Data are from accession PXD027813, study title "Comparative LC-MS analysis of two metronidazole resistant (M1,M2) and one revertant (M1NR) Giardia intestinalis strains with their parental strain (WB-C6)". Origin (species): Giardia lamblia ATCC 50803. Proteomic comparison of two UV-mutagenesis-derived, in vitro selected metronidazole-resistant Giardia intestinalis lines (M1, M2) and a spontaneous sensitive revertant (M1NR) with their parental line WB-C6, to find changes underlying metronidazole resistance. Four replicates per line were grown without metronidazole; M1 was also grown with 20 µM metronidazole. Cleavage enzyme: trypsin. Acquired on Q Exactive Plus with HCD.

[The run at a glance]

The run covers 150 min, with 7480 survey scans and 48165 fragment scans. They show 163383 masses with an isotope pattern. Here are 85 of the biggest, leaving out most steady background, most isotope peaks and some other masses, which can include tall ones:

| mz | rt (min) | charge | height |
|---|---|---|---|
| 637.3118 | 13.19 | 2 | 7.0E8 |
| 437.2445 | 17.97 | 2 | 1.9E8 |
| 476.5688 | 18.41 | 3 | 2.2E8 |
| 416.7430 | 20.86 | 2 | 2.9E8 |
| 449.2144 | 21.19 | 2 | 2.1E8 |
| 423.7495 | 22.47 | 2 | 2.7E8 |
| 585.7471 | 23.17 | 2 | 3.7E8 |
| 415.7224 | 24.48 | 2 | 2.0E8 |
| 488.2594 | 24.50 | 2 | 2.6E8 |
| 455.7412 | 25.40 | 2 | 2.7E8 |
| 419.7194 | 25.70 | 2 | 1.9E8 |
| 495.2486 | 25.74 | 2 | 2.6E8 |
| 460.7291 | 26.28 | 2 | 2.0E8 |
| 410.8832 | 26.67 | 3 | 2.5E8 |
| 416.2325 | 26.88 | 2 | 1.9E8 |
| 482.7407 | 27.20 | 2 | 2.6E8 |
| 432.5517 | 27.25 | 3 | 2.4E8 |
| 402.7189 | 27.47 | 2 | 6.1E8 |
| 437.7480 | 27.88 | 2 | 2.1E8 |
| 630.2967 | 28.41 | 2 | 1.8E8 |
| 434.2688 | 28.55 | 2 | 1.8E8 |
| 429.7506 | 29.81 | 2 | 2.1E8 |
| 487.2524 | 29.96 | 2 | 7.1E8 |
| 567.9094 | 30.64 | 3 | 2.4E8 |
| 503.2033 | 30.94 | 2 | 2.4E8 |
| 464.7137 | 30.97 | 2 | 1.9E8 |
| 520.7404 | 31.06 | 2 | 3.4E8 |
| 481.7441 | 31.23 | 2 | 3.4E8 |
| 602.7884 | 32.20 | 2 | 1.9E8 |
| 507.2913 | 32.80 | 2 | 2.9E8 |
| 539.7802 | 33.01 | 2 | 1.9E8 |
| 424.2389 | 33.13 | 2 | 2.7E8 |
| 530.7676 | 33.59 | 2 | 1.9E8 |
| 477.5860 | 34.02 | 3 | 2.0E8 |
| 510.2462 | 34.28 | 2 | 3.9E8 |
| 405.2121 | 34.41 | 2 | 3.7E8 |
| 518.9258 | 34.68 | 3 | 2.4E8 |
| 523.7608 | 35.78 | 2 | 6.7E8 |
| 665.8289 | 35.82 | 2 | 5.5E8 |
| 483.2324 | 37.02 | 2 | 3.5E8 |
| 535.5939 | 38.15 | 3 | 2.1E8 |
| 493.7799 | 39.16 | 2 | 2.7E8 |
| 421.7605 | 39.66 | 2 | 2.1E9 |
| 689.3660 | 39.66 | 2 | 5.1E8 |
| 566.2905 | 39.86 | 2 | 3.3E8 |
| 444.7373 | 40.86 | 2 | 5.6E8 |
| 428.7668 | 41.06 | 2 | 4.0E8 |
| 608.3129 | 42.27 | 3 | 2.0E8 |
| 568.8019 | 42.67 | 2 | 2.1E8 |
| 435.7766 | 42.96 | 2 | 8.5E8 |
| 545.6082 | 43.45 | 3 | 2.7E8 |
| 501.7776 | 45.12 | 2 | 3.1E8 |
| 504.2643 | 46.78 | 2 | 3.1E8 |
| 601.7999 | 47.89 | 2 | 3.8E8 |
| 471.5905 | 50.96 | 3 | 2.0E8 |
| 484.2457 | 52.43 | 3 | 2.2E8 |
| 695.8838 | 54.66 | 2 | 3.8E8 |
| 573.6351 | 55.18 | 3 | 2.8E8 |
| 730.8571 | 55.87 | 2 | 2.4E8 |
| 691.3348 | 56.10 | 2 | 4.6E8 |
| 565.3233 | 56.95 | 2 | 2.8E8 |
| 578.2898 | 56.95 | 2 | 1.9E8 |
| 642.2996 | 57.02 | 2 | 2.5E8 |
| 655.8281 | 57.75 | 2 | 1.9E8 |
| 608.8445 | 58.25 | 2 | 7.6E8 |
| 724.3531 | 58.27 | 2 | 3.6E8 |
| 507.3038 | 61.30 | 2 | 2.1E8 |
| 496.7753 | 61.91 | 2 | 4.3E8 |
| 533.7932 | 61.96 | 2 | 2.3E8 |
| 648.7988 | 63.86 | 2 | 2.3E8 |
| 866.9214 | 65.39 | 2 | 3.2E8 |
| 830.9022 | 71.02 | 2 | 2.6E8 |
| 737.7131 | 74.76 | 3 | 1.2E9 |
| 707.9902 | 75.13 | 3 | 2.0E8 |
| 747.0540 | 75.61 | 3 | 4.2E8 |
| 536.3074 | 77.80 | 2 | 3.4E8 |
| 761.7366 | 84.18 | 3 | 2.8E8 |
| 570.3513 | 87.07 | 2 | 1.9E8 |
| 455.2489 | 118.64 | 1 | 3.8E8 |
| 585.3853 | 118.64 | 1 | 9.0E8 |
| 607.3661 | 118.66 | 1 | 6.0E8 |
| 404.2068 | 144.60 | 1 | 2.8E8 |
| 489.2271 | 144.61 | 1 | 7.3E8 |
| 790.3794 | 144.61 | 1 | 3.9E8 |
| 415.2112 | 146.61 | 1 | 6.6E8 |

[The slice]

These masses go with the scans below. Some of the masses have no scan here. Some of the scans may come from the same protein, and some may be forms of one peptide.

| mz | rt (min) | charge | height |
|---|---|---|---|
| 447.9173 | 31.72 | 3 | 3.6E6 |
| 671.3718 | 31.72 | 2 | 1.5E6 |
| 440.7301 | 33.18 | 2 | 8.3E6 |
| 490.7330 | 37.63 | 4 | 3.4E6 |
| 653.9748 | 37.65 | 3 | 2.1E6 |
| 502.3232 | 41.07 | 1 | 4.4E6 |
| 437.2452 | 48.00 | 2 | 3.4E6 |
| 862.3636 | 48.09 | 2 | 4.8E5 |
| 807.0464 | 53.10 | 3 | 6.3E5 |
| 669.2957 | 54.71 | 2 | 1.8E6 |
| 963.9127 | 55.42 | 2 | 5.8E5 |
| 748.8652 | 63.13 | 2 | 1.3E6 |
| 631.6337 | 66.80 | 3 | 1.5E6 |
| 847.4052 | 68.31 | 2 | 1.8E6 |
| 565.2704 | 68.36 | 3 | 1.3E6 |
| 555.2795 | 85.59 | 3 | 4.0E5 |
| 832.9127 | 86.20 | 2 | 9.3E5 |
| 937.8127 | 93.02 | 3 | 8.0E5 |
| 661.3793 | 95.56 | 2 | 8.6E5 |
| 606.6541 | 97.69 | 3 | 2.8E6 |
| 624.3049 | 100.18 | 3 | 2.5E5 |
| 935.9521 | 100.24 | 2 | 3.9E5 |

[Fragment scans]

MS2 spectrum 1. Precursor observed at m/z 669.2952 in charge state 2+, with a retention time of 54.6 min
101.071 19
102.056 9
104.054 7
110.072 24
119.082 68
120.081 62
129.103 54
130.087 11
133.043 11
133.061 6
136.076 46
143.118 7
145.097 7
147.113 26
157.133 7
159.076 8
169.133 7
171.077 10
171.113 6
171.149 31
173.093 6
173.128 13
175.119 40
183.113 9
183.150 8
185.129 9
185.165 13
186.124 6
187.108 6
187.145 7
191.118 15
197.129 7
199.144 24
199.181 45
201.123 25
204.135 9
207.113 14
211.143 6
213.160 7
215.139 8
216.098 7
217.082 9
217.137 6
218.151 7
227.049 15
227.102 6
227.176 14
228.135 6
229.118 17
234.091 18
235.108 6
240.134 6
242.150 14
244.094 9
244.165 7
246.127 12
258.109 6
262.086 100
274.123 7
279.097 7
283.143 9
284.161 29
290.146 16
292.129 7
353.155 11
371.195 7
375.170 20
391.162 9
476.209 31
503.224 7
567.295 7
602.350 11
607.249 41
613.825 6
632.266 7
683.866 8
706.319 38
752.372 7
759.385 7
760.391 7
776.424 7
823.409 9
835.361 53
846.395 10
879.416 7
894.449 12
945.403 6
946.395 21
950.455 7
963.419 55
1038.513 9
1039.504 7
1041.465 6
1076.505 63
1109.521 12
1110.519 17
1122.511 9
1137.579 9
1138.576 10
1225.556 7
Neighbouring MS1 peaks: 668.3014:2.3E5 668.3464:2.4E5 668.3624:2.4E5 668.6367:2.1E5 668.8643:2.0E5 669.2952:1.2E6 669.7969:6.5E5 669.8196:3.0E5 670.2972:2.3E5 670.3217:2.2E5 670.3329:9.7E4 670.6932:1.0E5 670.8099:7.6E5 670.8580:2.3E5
Identified fragments:
- y1 +R, 175.119
- y2 +D, 290.146
- y4 +GE, 476.209
- y5 +M, 607.249
- y6 +V, 706.319
- y7 +E, 835.361
- y8 +Q, 963.419
- y9 +L, 1076.505
- b2 +TC[Carbamidomethyl], 262.086
- b3 +L, 375.170
- b4 +Q, 503.224
- b5 +E, 632.266
- y8-18, 945.403
- y8-17, 946.395
- a2, 234.091
- int(LQE), 371.195
- imm. Q, 101.071
- imm. E, 102.056
- imm. M, 104.054
- imm. C(cam), 133.043
Ranked matches:
#1 TC[Carbamidomethyl]LQEVMGEDR	high, 99%
From: Ankyrin repeat protein 1 (GL50803_0017096, A8BPH5)
Likely co-fragmented peptide: IDSEAANAWYAK, 2+, precursor 669.82. Ions: y1 147.113, y2 218.151, b2 229.118, y4 567.295, y6 752.372, y7 823.409, y8 894.449, y10 1110.519, y11 1225.556

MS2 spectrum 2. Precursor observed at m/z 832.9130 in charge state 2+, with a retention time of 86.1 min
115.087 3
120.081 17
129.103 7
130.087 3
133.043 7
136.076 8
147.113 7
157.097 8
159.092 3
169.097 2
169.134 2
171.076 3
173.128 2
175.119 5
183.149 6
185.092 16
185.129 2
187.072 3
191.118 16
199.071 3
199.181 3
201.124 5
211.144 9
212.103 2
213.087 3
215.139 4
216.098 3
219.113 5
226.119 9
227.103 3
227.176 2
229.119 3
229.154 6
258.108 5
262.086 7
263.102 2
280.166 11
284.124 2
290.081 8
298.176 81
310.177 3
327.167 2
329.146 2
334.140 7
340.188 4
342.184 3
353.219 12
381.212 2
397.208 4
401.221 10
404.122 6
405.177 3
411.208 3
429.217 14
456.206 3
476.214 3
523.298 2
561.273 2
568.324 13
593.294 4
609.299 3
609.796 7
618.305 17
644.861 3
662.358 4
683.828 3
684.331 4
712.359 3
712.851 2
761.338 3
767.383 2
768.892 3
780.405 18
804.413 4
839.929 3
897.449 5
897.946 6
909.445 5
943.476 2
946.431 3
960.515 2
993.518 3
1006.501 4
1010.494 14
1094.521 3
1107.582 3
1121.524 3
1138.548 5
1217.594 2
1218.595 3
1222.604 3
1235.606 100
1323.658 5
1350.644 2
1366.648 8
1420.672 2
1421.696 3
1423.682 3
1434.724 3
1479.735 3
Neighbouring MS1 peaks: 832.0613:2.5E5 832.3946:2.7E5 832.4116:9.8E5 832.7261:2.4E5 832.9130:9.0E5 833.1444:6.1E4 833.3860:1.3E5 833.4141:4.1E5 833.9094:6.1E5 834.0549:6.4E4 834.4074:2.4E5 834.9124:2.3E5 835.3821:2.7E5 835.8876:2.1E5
Identified fragments:
- y1 +R, 175.119
- y4 +FVF, 568.324
- y6 +PD, 780.405
- y7 +E, 909.445
- y8 +T, 1010.494
- y9 +Q, 1138.548
- y10 +P, 1235.606
- y10(2+), 618.305
- y11 +M, 1366.648
- y11(2+), 683.828
- y12 +L, 1479.735
- b2 +SP, 185.092
- b3 +L, 298.176
- b4 +M, 429.217
- y9-17, 1121.524
- y10-18, 1217.594
- y10-18(2+), 609.299
- y10-17(2+), 609.796
- b3-18, 280.166
- b4-18, 411.208
- a2, 157.097
- a4, 401.221
- int(PL-28), 183.149
- int(PL), 211.144
- int(PD), 213.087
- int(PQ), 226.119
- int(EP), 227.103
- int(DF), 263.102
- int(PQT), 327.167
- int(PLM), 342.184
- int(PQTE), 456.206
- imm. F, 120.081
- y11(2+) 13C, 684.331
- y10-18 13C, 1218.595
Ranked matches:
#1 SPLMPQTEPDFVFR selected as M+1	high, 99%
From: Ankyrin repeat protein 1 (GL50803_0017096, A8BPH5)

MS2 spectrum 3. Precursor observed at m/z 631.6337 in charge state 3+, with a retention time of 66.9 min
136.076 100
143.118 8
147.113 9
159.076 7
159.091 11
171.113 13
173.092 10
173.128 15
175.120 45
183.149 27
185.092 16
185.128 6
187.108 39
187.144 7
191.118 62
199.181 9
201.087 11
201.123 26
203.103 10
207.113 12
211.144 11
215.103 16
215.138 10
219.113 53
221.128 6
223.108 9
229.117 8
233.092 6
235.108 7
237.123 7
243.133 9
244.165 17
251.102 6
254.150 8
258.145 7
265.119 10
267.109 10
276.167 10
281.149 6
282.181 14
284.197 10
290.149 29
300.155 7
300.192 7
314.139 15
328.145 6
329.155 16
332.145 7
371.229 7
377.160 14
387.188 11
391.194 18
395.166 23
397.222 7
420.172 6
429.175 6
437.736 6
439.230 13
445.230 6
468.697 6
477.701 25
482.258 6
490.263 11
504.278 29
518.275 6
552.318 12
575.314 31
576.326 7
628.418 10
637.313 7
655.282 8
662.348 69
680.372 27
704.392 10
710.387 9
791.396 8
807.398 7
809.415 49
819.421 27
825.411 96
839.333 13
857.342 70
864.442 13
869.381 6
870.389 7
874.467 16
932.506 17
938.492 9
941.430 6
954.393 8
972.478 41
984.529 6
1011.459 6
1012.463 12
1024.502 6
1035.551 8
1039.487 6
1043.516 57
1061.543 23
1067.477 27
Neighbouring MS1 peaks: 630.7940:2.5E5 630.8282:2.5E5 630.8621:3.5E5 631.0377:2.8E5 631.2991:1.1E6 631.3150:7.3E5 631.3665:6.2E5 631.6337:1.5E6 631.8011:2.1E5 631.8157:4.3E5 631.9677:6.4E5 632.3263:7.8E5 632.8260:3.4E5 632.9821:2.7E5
Identified fragments:
- y1 +R, 175.120
- y2 +D, 290.149
- y3 +T, 391.194
- y4 +I, 504.278
- y5 +A, 575.314
- y6 +S, 662.348
- y7 +Y, 825.411
- y8 +I, 938.492
- y9 +P, 1035.551
- y9(2+), 518.275
- b2 +HE, 267.109
- b3 +Q, 395.166
- b5 +PY, 655.282
- b5(2+), 328.145
- b7 +SD, 857.342
- b7(2+), 429.175
- b8 +P, 954.393
- b8(2+), 477.701
- b9 +I, 1067.477
- y7-18, 807.398
- b3-18, 377.160
- b7-18, 839.333
- b7-18(2+), 420.172
- b8-18(2+), 468.697
- a9, 1039.487
- imm. Y, 136.076
Ranked matches:
#1 HEQPYSDPIYSAITDR selected as M+1	high, 99%
From: Ankyrin repeat protein 1 (GL50803_0017096, A8BPH5)

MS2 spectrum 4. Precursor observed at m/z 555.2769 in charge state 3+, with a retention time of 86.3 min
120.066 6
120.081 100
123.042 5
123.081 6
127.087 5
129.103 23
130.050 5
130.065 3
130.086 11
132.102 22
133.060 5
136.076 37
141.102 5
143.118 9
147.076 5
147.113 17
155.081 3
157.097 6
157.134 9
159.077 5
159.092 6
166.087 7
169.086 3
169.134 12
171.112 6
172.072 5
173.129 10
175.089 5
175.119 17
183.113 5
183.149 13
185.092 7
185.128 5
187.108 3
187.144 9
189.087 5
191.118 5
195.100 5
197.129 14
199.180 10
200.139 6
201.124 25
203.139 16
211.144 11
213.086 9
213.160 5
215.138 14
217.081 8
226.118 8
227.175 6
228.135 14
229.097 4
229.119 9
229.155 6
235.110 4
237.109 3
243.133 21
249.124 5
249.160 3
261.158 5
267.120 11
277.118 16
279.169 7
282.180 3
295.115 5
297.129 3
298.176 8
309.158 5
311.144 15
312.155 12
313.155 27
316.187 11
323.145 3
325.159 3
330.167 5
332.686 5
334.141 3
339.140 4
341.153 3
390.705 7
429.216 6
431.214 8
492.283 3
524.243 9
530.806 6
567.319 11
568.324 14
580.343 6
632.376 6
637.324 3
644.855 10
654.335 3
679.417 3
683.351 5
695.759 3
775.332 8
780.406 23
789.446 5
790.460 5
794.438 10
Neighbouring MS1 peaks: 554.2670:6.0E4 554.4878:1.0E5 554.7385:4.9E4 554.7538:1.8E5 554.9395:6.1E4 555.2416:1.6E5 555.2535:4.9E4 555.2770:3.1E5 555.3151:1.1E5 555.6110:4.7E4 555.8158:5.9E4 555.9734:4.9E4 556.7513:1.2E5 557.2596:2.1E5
Identified fragments:
- y1 +R, 175.119
- y4 +FVF, 568.324
- y5 +D, 683.351
- y6 +P, 780.406
- y6(2+), 390.705
- b2 +SP, 185.092
- b3 +L, 298.176
- b4 +M, 429.216
- a2, 157.097
- imm. F, 120.081
Ranked matches:
#1 SPLMPQTEPDFVFR	high, 99%
From: Ankyrin repeat protein 1 (GL50803_0017096, A8BPH5)

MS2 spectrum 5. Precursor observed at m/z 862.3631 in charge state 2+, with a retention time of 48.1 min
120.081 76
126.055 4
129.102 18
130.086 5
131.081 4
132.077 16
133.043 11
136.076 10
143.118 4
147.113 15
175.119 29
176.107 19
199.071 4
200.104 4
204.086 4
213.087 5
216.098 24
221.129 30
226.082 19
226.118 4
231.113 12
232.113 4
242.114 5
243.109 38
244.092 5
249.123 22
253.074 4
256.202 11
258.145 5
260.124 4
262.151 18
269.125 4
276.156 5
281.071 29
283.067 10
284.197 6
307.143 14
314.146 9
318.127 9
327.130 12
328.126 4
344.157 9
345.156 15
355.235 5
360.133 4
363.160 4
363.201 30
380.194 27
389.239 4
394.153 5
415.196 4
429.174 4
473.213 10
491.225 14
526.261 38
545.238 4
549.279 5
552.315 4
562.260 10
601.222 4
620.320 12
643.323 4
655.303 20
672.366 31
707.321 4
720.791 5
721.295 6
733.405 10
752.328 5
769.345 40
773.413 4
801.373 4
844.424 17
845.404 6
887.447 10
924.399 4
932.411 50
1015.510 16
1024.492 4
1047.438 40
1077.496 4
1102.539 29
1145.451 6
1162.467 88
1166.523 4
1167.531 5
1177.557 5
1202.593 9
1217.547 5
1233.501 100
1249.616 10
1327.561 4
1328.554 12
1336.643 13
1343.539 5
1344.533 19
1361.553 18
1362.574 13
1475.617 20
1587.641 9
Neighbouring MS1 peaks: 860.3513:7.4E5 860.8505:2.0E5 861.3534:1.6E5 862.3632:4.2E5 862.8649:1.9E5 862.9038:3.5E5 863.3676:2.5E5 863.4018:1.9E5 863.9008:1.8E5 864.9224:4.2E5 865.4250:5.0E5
Identified fragments:
- y1 +R, 175.119
- y2 +S, 262.151
- y3 +T, 363.201
- y4 +Y, 526.261
- y5 +E, 655.303
- y6 +N, 769.345
- y7 +Y, 932.411
- y8 +D, 1047.438
- y9 +D, 1162.467
- y10 +A, 1233.501
- y12 +NQ, 1475.617
- b2 +FT, 249.123
- b4 +NQ, 491.225
- b5 +A, 562.260
- y6-17, 752.328
- y9-17, 1145.451
- y11-17, 1344.533
- b2-18, 231.113
- b3-18, 345.156
- b4-18, 473.213
- b5-17, 545.238
- a2, 221.129
- int(QA), 200.104
- int(TN), 216.098
- int(NE-18), 226.082
- int(NQ), 243.109
- int(NE), 244.092
- int(NQA), 314.146
- int(TNQ), 344.157
- int(TNQA), 415.196
- int(NQAD), 429.174
- imm. F, 120.081
- imm. Y, 136.076
Ranked matches:
#1 FTNQADDYNEYTSR	high, 99%
From: Ankyrin repeat protein 1 (GL50803_0017096, A8BPH5)

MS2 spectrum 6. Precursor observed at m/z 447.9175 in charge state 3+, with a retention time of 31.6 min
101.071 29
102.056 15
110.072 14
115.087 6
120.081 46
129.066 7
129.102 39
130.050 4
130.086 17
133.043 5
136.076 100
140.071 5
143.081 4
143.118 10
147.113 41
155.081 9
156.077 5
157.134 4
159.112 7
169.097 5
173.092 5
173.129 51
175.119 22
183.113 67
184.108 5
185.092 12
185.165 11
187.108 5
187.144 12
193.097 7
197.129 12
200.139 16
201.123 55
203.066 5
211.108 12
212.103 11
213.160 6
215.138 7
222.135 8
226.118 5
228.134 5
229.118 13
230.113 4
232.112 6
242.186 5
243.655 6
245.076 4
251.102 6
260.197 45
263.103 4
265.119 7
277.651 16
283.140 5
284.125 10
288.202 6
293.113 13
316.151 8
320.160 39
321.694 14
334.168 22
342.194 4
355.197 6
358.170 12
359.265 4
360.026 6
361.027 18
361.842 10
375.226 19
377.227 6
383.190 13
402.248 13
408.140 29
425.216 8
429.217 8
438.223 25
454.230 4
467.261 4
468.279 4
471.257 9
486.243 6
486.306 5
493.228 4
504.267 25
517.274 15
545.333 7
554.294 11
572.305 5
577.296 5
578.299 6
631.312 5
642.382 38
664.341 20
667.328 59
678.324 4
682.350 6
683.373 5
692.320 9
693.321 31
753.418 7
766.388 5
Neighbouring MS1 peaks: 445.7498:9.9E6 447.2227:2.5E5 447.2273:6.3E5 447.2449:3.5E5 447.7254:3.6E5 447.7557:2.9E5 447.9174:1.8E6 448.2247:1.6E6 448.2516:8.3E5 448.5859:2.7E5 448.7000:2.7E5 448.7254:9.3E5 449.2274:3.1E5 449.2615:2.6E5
Identified fragments:
- y1 +K, 147.113
- y2 +I, 260.197
- y3 +V, 359.265
- y5 +GE, 545.333
- y6 +P, 642.382
- y6(2+), 321.694
- b3 +KDN, 358.170
- b4 +I, 471.257
- b5 +T, 572.305
- y1-18, 129.102
- y1-17, 130.086
- y2-18, 242.186
- y7-17, 753.418
- b2-18, 226.118
- b4-17, 454.230
- b5-18, 554.294
- b5-18(2+), 277.651
- b6-18, 682.350
- imm. Q, 101.071
- imm. E, 102.056
Ranked matches:
#1 KDNITQPGEVIK	high, 99%
From: Chaperone protein DnaJ (GL50803_0015398, A8B8J9)

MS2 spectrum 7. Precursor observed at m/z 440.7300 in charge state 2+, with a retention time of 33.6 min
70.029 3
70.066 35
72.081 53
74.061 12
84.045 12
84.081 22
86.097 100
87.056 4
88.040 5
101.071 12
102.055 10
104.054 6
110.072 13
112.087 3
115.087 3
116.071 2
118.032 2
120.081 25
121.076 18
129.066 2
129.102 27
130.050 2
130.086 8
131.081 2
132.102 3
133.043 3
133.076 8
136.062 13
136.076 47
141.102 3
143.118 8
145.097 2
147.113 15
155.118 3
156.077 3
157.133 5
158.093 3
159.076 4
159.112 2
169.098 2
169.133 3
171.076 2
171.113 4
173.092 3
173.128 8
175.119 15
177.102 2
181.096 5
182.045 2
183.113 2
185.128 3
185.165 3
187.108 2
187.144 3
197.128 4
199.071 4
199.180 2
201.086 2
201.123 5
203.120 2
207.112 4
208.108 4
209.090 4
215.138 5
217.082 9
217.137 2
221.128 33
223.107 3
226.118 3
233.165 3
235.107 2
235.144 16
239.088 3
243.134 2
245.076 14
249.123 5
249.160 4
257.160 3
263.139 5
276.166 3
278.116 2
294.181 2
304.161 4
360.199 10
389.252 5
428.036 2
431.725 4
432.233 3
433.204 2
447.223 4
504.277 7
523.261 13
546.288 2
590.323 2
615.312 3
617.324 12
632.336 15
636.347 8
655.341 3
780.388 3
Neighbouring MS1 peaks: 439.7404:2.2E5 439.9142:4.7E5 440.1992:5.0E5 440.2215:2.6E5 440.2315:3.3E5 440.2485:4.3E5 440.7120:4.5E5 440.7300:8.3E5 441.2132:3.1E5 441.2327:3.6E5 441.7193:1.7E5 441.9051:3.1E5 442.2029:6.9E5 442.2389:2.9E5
Identified fragments:
- y1 +R, 175.119
- y2 +T, 276.166
- y3 +I, 389.252
- y4 +D, 504.277
- y5 +Q, 632.336
- b2 +TF, 249.123
- y1-17, 158.093
- y5-17, 615.312
- a1, 74.061
- a2, 221.128
- p-18(2+), 431.725
- imm. Q-17, 84.045
- imm. L/I, 86.097
- imm. D, 88.040
- imm. Q, 101.071
- imm. R-17, 112.087
- imm. F, 120.081
Ranked matches:
#1 TFQDITR	high, 99%
From: Chaperone protein DnaJ (GL50803_0015398, A8B8J9)

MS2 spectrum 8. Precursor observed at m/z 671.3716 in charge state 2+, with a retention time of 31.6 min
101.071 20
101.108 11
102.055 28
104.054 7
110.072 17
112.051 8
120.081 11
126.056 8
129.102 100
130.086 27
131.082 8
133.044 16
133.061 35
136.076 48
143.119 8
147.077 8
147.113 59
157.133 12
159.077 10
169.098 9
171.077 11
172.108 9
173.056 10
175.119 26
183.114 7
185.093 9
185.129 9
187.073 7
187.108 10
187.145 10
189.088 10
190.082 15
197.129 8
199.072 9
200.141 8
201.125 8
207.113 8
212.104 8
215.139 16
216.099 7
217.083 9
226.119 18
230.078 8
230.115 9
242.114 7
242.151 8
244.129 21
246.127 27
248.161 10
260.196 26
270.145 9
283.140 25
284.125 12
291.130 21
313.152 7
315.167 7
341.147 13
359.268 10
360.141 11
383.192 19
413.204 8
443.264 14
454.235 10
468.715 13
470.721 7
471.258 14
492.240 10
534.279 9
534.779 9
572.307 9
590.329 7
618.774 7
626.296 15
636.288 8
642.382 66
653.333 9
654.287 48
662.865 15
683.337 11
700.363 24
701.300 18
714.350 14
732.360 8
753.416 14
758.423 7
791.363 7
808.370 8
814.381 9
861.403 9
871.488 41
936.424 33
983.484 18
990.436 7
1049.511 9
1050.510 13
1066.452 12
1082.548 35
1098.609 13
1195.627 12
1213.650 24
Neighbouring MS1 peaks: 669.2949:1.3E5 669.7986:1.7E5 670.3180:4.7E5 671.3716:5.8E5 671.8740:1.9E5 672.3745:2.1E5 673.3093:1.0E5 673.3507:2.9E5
The same neutral mass as scan 6, in a different charge state and at about the same time. Recurring here: scan 6's b4, b5, y1, y2, y3 and y6.
Identified fragments:
- y1 +K, 147.113
- y2 +I, 260.196
- y3 +V, 359.268
- y6 +PGE, 642.382
- y8 +TQ, 871.488
- y10 +NI, 1098.609
- y11 +D, 1213.650
- b2 +KD, 244.129
- b4 +NI, 471.258
- b5 +T, 572.307
- b6 +Q, 700.363
- b9 +PGE, 983.484
- b9(2+), 492.240
- b10 +V, 1082.548
- b11 +I, 1195.627
- y1-18, 129.102
- y1-17, 130.086
- y7-17, 753.416
- b2-18, 226.119
- b3-17, 341.147
- b4-17, 454.235
- b6-17, 683.337
- a1, 101.108
- a4, 443.264
- p-17(2+), 662.865
- int(QPG), 283.140
- int(PGE), 284.125
- int(PGEV), 383.192
- imm. Q, 101.071
- imm. E, 102.055
Ranked matches:
#1 KDNITQPGEVIK	high, 99%
From: Chaperone protein DnaJ (GL50803_0015398, A8B8J9)

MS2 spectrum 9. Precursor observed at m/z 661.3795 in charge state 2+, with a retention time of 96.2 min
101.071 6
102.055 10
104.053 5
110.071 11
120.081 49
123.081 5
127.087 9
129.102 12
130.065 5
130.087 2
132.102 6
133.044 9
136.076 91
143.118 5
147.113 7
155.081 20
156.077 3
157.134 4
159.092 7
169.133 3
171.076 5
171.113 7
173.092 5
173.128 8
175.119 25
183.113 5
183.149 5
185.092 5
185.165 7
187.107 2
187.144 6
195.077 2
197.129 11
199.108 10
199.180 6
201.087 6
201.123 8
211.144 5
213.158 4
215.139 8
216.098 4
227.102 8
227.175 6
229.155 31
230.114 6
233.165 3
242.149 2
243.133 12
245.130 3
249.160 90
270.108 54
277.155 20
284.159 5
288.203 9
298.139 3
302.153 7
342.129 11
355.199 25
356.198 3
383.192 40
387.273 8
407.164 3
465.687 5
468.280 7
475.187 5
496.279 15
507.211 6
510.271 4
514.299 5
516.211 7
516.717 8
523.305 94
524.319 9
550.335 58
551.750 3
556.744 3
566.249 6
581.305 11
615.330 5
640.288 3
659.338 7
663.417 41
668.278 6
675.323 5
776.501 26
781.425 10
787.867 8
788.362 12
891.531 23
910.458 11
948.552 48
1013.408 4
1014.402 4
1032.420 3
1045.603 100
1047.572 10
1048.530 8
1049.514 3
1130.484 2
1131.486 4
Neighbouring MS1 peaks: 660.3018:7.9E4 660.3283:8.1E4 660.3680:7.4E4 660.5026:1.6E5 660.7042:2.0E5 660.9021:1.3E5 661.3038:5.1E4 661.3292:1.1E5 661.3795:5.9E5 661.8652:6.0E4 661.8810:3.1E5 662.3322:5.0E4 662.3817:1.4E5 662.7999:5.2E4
Identified fragments:
- y1 +R, 175.119
- y2 +I, 288.203
- y3 +V, 387.273
- y4 +Y, 550.335
- y5 +I, 663.417
- y6 +L, 776.501
- y7 +D, 891.531
- y8 +G, 948.552
- y9 +P, 1045.603
- y9(2+), 523.305
- b2 +YL, 277.155
- b6, 659.338
- y9-18(2+), 514.299
- b3-18, 356.198
- a2, 249.160
- int(PG-28), 127.087
- int(PG), 155.081
- int(LP-28), 183.149
- int(VI-28), 185.165
- int(LI-28), 199.180
- int(LP), 211.144
- int(VI), 213.158
- int(LI), 227.175
- int(PGD), 270.108
- int(LPGD), 383.192
- int(PGDLI), 496.279
- imm. Y, 136.076
Ranked matches:
#1 YLPGDLIYVIR	high, 99%
From: Chaperone protein DnaJ (GL50803_0015398, A8B8J9)

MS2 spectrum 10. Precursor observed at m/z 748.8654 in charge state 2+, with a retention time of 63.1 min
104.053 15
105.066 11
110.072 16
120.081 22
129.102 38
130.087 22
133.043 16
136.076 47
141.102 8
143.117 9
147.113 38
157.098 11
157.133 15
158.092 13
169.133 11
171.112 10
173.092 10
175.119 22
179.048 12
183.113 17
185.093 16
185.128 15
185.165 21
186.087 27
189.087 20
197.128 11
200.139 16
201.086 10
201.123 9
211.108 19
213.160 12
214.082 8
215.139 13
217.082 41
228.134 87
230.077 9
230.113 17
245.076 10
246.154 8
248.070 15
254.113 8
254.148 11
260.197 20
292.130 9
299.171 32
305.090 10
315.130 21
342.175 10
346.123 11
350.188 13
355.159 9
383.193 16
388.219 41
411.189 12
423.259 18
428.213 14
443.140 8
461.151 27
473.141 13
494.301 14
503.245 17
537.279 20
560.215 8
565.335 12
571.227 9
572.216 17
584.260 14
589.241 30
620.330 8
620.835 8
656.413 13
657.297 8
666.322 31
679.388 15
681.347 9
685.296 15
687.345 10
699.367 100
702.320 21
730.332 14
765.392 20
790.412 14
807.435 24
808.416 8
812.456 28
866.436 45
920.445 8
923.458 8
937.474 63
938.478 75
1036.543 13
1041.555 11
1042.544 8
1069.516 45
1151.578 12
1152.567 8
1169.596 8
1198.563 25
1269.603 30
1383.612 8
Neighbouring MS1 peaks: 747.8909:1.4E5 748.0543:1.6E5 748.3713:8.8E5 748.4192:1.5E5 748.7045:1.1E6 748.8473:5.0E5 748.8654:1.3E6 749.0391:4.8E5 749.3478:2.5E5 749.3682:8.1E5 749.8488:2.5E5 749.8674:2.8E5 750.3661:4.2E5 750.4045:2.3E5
Identified fragments:
- y1 +K, 147.113
- y2 +I, 260.197
- y3 +Y, 423.259
- y4 +A, 494.301
- y5 +A, 565.335
- y7 +QN, 807.435
- y8 +M, 938.478
- y9 +M, 1069.516
- y10 +E, 1198.563
- y11 +A, 1269.603
- b2 +IN, 228.134
- b3 +A, 299.171
- b4 +E, 428.213
- y1-18, 129.102
- y1-17, 130.087
- y7-17, 790.412
- b2-17, 211.108
- b4-17, 411.189
- a2, 200.139
- int(NAE), 315.130
- imm. M, 104.053
- imm. Y, 136.076
Ranked matches:
#1 INAEMMQNAAYIK	high, 99%
From: Ankyrin repeat protein 1 (GL50803_0017096, A8BPH5)

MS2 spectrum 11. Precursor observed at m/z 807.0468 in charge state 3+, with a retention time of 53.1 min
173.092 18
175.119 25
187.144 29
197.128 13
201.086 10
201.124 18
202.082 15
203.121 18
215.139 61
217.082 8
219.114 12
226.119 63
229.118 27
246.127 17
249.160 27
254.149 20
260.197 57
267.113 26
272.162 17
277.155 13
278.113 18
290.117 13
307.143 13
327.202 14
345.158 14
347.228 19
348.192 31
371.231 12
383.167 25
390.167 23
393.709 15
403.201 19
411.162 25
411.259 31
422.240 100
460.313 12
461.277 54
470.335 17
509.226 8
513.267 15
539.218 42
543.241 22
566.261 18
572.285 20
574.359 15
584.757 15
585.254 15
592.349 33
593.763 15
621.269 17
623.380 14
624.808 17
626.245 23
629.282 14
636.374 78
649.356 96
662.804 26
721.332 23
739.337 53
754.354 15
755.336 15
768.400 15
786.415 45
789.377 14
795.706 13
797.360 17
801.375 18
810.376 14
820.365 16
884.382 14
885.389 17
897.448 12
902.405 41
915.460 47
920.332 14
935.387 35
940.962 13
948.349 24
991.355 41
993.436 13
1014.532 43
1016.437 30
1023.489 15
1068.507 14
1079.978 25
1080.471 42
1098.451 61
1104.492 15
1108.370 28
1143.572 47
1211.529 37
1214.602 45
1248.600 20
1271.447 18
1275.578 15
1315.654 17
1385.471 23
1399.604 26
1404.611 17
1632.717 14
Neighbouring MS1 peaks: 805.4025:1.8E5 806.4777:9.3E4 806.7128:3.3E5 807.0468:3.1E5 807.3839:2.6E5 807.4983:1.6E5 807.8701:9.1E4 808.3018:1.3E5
Identified fragments:
- y2 +IK, 260.197
- y5 +PYE, 649.356
- y6 +H, 786.415
- y6(2+), 393.709
- y7 +E, 915.460
- y8 +V, 1014.532
- y9 +E, 1143.572
- y9(2+), 572.285
- y10 +A, 1214.602
- y11 +T, 1315.654
- b4, 411.162
- b5 +Q, 539.218
- b6 +S, 626.245
- b7 +L, 739.337
- b8 +Y, 902.405
- b9 +N, 1016.437
- b12 +STA, 1275.578
- b13 +E, 1404.611
- b15 +VE, 1632.717
- b16(2+) +H, 885.389
- b19(2+) +PYE, 1079.978
- y3-18, 371.231
- y6-18, 768.400
- y7-18, 897.448
- b7-18, 721.332
- b8-18, 884.382
- b10-18(2+), 543.241
- b11-18(2+), 593.763
- b12-18(2+), 629.282
- a4, 383.167
- int(PYE), 390.167
- b19(2+) 13C, 1080.471
Ranked matches:
#1 ASDHQSLYNSTAEVEHPYEIK selected as M+1	high, 99%
From: Ankyrin repeat protein 1 (GL50803_0017096, A8BPH5)

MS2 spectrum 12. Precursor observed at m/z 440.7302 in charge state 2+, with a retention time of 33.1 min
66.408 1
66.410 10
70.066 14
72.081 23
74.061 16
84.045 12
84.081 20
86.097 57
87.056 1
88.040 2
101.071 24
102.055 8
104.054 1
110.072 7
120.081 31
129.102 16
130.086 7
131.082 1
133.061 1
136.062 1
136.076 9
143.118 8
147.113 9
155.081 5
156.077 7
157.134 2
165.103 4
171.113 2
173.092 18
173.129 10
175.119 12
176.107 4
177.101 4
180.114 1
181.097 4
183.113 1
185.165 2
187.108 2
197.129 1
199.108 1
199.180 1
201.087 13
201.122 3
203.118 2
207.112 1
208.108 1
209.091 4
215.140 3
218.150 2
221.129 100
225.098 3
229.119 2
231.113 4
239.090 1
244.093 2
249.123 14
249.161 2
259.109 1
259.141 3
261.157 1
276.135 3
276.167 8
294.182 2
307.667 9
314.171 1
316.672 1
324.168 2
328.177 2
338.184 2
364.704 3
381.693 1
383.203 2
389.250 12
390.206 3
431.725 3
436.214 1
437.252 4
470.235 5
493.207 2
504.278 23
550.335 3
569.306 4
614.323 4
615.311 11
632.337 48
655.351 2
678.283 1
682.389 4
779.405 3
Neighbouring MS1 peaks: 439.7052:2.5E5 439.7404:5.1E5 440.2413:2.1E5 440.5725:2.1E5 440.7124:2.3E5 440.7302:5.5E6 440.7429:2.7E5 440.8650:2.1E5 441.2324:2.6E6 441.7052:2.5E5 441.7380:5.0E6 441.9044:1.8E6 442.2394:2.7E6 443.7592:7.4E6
Same precursor as scan 7. Recurring here: that scan's b2, y1, y2, y3, y4 and y5.
Identified fragments:
- y1 +R, 175.119
- y2 +T, 276.167
- y3 +I, 389.250
- y4 +D, 504.278
- y5 +Q, 632.337
- y5(2+), 316.672
- y6 +F, 779.405
- y6(2+), 390.206
- b2 +TF, 249.123
- y2-17, 259.141
- y5-18, 614.323
- y5-17, 615.311
- y5-18(2+), 307.667
- y6-17(2+), 381.693
- b2-18, 231.113
- a1, 74.061
- a2, 221.129
- p-18(2+), 431.725
- int(IT-18), 197.129
- int(DI-28), 201.122
- int(IT), 215.140
- int(DI), 229.119
- int(QD), 244.093
- int(FQ), 276.135
- imm. Q-17, 84.045
- imm. L/I, 86.097
- imm. D, 88.040
- imm. Q, 101.071
- imm. F, 120.081
Ranked matches:
#1 TFQDITR	high, 99%
From: Chaperone protein DnaJ (GL50803_0015398, A8B8J9)

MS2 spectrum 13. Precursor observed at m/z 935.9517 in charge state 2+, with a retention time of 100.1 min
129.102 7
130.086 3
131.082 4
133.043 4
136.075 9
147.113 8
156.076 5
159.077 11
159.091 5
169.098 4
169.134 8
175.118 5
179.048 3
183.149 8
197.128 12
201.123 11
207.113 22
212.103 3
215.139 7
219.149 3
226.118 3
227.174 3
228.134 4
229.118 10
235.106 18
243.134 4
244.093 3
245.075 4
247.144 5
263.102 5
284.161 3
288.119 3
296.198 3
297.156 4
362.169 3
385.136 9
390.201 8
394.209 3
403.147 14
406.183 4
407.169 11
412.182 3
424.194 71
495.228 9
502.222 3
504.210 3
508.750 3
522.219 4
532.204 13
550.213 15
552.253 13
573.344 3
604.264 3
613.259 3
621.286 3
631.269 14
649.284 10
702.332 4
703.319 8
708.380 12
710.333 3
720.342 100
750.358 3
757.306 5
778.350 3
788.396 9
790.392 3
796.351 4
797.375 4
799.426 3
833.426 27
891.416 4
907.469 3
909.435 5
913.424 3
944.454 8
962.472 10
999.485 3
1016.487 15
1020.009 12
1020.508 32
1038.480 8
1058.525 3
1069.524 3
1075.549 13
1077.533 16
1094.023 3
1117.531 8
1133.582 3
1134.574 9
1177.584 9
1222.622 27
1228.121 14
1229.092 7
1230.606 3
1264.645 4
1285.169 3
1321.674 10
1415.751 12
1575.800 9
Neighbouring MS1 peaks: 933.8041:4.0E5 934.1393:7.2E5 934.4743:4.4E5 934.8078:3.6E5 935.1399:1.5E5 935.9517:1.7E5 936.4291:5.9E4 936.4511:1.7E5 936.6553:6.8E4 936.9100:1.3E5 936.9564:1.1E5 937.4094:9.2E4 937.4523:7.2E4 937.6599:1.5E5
Identified fragments:
- y1 +H, 156.076
- y4 +PNG, 424.194
- y5 +A, 495.228
- y6 +G, 552.253
- y8 +PA, 720.342
- y9 +I, 833.426
- y10 +E, 962.472
- y11 +L, 1075.549
- y12 +F, 1222.622
- b2 +SA, 159.077
- b3 +E, 288.119
- b4 +D, 403.147
- b5 +F, 550.213
- b6 +V, 649.284
- b7 +F, 796.351
- b8 +L, 909.435
- b9 +E, 1038.480
- y4-18, 406.183
- y4-17, 407.169
- y8-17, 703.319
- y10-18, 944.454
- y11-17, 1058.525
- b4-18, 385.136
- b5-18, 532.204
- b6-18, 631.269
- b8-18, 891.416
- b11-18, 1230.606
- a2, 131.082
- a5, 522.219
- a6, 621.286
- int(PA), 169.098
- int(PN), 212.103
- int(LE-28), 215.139
- int(FV-28), 219.149
- int(PAG), 226.118
- int(DF-28), 235.106
- int(LE), 243.134
- int(ED), 245.075
- int(FV), 247.144
- int(DF), 263.102
- int(PAGA), 297.156
- int(DFV), 362.169
- int(FLE), 390.201
- int(FVF), 394.209
Ranked matches:
#1 SAEDFVFLEIPAGAPNGH	high, 99%
From: Chaperone protein DnaJ (GL50803_0015398, A8B8J9)

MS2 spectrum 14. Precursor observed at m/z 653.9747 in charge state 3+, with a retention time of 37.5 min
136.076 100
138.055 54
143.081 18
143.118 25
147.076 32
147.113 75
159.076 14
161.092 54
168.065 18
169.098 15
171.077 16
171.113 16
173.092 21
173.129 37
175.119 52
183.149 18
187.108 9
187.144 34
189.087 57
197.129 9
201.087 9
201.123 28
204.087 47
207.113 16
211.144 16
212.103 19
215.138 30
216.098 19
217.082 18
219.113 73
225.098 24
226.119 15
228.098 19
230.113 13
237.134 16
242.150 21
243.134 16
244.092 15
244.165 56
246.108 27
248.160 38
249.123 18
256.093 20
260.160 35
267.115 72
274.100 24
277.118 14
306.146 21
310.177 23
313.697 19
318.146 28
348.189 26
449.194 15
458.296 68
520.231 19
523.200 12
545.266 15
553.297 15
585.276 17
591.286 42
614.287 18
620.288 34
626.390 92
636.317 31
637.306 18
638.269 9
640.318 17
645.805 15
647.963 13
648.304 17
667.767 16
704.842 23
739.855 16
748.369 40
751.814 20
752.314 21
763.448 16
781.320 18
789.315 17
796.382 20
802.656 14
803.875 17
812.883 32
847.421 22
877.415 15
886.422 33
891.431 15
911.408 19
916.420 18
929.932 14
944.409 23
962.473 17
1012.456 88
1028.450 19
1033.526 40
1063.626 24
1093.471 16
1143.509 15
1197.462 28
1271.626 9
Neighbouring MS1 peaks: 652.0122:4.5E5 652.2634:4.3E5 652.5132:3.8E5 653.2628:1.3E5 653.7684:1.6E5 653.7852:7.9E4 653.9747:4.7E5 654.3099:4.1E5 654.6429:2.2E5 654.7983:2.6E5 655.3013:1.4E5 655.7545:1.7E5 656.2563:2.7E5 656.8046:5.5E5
Identified fragments:
- y1 +K, 147.113
- y2 +T, 248.160
- y4 +PI, 458.296
- y6 +PA, 626.390
- y6(2+), 313.697
- y7 +H, 763.448
- y11, 1271.626
- y11(2+), 636.317
- y12(2+) +H, 704.842
- y13(2+) +S, 748.369
- y14(2+) +E, 812.883
- y15(2+) +F, 886.422
- y16(2+) +S, 929.932
- y16(3+), 620.288
- b2 +TS, 189.087
- b10, 1197.462
- b11(2+) +H, 667.767
- b13(2+) +PA, 751.814
- y13-17(2+), 739.855
- y14-18(2+), 803.875
- y15-18(2+), 877.415
- b2-18, 171.077
- b3-18, 318.146
- a2, 161.092
- p-18(3+), 647.963
- p-17(3+), 648.304
- imm. Y, 136.076
- b13(2+) 13C, 752.314
Ranked matches:
#1 TSFESHTEYDHPAPITK	high, 99%
From: Ankyrin repeat protein 1 (GL50803_0017096, A8BPH5)

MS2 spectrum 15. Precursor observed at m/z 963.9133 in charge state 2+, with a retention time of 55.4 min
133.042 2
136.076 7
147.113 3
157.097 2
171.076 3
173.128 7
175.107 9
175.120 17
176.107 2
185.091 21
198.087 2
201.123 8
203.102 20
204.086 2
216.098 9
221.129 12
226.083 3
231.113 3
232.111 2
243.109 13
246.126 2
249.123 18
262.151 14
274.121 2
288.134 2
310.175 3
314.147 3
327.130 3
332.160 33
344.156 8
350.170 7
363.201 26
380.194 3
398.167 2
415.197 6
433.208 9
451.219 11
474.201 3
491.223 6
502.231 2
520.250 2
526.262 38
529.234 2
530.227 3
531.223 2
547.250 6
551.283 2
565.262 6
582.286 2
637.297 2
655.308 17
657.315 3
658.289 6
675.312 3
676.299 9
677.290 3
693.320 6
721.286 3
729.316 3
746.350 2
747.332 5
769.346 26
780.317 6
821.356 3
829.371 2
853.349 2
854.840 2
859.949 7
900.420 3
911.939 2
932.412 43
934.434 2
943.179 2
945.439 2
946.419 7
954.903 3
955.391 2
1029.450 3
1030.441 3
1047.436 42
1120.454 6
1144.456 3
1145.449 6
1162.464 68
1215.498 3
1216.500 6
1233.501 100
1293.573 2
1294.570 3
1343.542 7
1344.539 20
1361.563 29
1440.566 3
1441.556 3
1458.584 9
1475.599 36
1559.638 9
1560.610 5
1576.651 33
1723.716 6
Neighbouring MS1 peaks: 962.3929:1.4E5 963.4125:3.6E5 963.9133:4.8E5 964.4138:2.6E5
Identified fragments:
- y1 +R, 175.120
- y2 +S, 262.151
- y3 +T, 363.201
- y4 +Y, 526.262
- y5 +E, 655.308
- y6 +N, 769.346
- y7 +Y, 932.412
- y8 +D, 1047.436
- y9 +D, 1162.464
- y10 +A, 1233.501
- y11 +Q, 1361.563
- y12 +N, 1475.599
- y13 +T, 1576.651
- y14 +F, 1723.716
- b2 +TT, 203.102
- b3 +F, 350.170
- b4 +T, 451.219
- b5 +N, 565.262
- b6 +Q, 693.320
- y5-18, 637.297
- y9-18, 1144.456
- y10-18, 1215.498
- y11-18, 1343.542
- y11-17, 1344.539
- y12-17, 1458.584
- y13-17, 1559.638
- y13-17(2+), 780.317
- b2-18, 185.091
- b3-18, 332.160
- b4-18, 433.208
- b5-18, 547.250
- b6-18, 675.312
- b6-17, 676.299
- b7-18, 746.350
- b7-17, 747.332
- a2, 175.107
- p-17(2+), 954.903
- int(TN-18), 198.087
- int(TN), 216.098
- int(TF-28), 221.129
- int(TF-18), 231.113
- int(NQ), 243.109
- int(TF), 249.123
- int(NQA), 314.147
- int(TNQ), 344.156
- int(TNQA), 415.197
- int(FTNQ), 491.223
- imm. Y, 136.076
- y10-18 13C, 1216.500
Ranked matches:
#1 TTFTNQADDYNEYTSR selected as M+1	high, 99%
From: Ankyrin repeat protein 1 (GL50803_0017096, A8BPH5)

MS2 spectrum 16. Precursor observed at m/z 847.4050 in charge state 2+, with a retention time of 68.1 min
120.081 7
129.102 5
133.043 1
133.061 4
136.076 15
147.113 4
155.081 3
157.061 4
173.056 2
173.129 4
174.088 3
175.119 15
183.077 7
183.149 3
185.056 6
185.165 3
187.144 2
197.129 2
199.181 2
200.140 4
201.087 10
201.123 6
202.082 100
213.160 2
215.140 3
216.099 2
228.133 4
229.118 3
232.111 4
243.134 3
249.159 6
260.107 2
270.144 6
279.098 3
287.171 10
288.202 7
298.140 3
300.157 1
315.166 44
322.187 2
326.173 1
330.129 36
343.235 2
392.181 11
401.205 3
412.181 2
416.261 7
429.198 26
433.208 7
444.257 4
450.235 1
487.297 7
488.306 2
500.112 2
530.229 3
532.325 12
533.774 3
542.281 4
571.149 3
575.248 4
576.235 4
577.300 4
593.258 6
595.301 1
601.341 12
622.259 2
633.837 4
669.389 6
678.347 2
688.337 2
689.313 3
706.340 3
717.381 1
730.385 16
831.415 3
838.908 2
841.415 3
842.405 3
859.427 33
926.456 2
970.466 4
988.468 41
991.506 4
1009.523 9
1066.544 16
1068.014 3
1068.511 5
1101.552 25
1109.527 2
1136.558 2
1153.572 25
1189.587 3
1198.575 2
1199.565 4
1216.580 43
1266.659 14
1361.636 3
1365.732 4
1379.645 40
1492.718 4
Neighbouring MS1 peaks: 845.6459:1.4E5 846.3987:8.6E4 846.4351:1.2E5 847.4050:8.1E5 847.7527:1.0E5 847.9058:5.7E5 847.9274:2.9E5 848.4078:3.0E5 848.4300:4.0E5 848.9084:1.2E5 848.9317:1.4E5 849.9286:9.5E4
Identified fragments:
- y1 +R, 175.119
- y2 +L, 288.202
- y3 +Q, 416.261
- y4 +A, 487.297
- y5 +N, 601.341
- y6 +E, 730.385
- y7 +E, 859.427
- y8 +E, 988.468
- y9 +L, 1101.552
- y10 +D, 1216.580
- y11 +Y, 1379.645
- y12 +I, 1492.718
- b2 +SN, 202.082
- b3 +I, 315.166
- b5 +YD, 593.258
- b6 +L, 706.340
- y7-18, 841.415
- y7-17, 842.405
- y8-18, 970.466
- y10-18, 1198.575
- y11-18, 1361.636
- b2-17, 185.056
- b3-17, 298.140
- b5-18, 575.248
- b5-17, 576.235
- b6-17, 689.313
- a2, 174.088
- a3, 287.171
- a6, 678.347
- int(NI-28), 200.140
- int(DL-28), 201.123
- int(LE-28), 215.140
- int(NI), 228.133
- int(DL), 229.118
- int(LE), 243.134
- int(YD), 279.098
- int(IYD), 392.181
- imm. Y, 136.076
Ranked matches:
#1 SNIYDLEEENAQLR	high, 99%
From: Ankyrin repeat protein 1 (GL50803_0017096, A8BPH5)

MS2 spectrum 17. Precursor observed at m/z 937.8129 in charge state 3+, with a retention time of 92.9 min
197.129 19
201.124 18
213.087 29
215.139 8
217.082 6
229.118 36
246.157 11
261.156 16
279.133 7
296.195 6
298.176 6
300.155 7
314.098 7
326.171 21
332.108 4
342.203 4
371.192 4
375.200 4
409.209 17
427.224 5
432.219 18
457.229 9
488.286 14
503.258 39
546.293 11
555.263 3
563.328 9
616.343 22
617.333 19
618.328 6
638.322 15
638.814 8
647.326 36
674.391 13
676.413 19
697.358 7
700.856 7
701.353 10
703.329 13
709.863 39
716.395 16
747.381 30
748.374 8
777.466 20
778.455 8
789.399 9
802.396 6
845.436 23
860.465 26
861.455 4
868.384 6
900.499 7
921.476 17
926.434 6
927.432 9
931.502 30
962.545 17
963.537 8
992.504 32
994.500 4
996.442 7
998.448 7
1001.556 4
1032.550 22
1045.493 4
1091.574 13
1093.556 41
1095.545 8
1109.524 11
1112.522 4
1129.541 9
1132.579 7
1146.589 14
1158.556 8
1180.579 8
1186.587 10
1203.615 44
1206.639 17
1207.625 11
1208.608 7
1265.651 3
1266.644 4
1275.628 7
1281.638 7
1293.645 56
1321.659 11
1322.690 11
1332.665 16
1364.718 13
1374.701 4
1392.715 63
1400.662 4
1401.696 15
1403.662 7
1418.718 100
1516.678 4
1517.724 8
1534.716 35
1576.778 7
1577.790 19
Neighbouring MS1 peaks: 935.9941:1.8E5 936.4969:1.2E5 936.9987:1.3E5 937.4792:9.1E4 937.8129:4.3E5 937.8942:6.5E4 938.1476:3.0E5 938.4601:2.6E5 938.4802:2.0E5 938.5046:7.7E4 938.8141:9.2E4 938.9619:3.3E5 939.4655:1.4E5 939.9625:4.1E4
Identified fragments:
- y2 +NK, 261.156
- y4 +NL, 488.286
- y5 +E, 617.333
- y6 +V, 716.395
- y7 +E, 845.436
- y8 +F, 992.504
- y9 +T, 1093.556
- y10 +L, 1206.639
- y11 +D, 1321.659
- y12 +P, 1418.718
- y12(2+), 709.863
- b5, 563.328
- b6 +L, 676.413
- b7 +T, 777.466
- b9 +GQ, 962.545
- b10 +E, 1091.574
- b10(2+), 546.293
- b12 +SD, 1293.645
- b12(2+), 647.326
- b13 +V, 1392.715
- b23(2+), 1275.628
- b24(2+) +N, 1332.665
- y12-17, 1401.696
- y12-18(2+), 700.856
- y12-17(2+), 701.353
- b12-18(2+), 638.322
- b12-17(2+), 638.814
- b13-18, 1374.701
- b23-18(2+), 1266.644
- a12, 1265.651
- a13, 1364.718
- int(VP), 197.129
- int(DL-28), 201.124
- int(PD), 213.087
- int(LT), 215.139
- int(ES), 217.082
- int(DL), 229.118
- int(ESD-18), 314.098
- int(PDL), 326.171
- int(ESD), 332.108
- int(PDLTFE), 703.329
Ranked matches:
#1 LALQHLTGQESDVPDLTFEVENLNK selected as M+1	high, 99%
From: Ankyrin repeat protein 1 (GL50803_0017096, A8BPH5)

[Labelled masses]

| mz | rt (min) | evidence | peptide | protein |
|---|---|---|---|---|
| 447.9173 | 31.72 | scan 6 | KDNITQPGEVIK | Chaperone protein DnaJ (A8B8J9) |
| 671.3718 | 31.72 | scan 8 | KDNITQPGEVIK | Chaperone protein DnaJ (A8B8J9) |
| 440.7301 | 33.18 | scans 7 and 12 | TFQDITR | Chaperone protein DnaJ (A8B8J9) |
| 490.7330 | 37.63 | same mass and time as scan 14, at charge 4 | TSFESHTEYDHPAPITK | Ankyrin repeat protein 1 (A8BPH5) |
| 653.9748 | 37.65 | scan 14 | TSFESHTEYDHPAPITK | Ankyrin repeat protein 1 (A8BPH5) |
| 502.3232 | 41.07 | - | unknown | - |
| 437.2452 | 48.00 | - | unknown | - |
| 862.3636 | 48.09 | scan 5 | FTNQADDYNEYTSR | Ankyrin repeat protein 1 (A8BPH5) |
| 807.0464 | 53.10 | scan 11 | ASDHQSLYNSTAEVEHPYEIK selected as M+1 | Ankyrin repeat protein 1 (A8BPH5) |
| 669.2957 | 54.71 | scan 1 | TC[Carbamidomethyl]LQEVMGEDR | Ankyrin repeat protein 1 (A8BPH5) |
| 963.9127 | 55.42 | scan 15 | TTFTNQADDYNEYTSR selected as M+1 | Ankyrin repeat protein 1 (A8BPH5) |
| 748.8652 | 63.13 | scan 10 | INAEMMQNAAYIK | Ankyrin repeat protein 1 (A8BPH5) |
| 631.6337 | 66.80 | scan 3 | HEQPYSDPIYSAITDR selected as M+1 | Ankyrin repeat protein 1 (A8BPH5) |
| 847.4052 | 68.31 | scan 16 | SNIYDLEEENAQLR | Ankyrin repeat protein 1 (A8BPH5) |
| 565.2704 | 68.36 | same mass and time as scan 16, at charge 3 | SNIYDLEEENAQLR | Ankyrin repeat protein 1 (A8BPH5) |
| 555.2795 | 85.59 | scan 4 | SPLMPQTEPDFVFR | Ankyrin repeat protein 1 (A8BPH5) |
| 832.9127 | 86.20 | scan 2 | SPLMPQTEPDFVFR selected as M+1 | Ankyrin repeat protein 1 (A8BPH5) |
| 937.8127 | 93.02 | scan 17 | LALQHLTGQESDVPDLTFEVENLNK selected as M+1 | Ankyrin repeat protein 1 (A8BPH5) |
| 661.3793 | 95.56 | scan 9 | YLPGDLIYVIR | Chaperone protein DnaJ (A8B8J9) |
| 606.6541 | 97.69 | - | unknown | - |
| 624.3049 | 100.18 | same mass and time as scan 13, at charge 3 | SAEDFVFLEIPAGAPNGH | Chaperone protein DnaJ (A8B8J9) |
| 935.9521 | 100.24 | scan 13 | SAEDFVFLEIPAGAPNGH | Chaperone protein DnaJ (A8B8J9) |

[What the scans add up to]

- Scans 1, 2, 3, 4, 5, 10, 11, 14, 15, 16 and 17: 10 peptides of Ankyrin repeat protein 1 (GL50803_0017096, A8BPH5). These scans cover residues 181-205, 212-222, 282-295, 327-339, 401-414, 609-646, 656-671 and 717-732 of its 760 residues.
- Scans 6, 7, 8, 9, 12 and 13: 4 peptides of Chaperone protein DnaJ (GL50803_0015398, A8B8J9). These scans cover residues 58-64, 211-228, 244-254 and 299-310 of its 361 residues.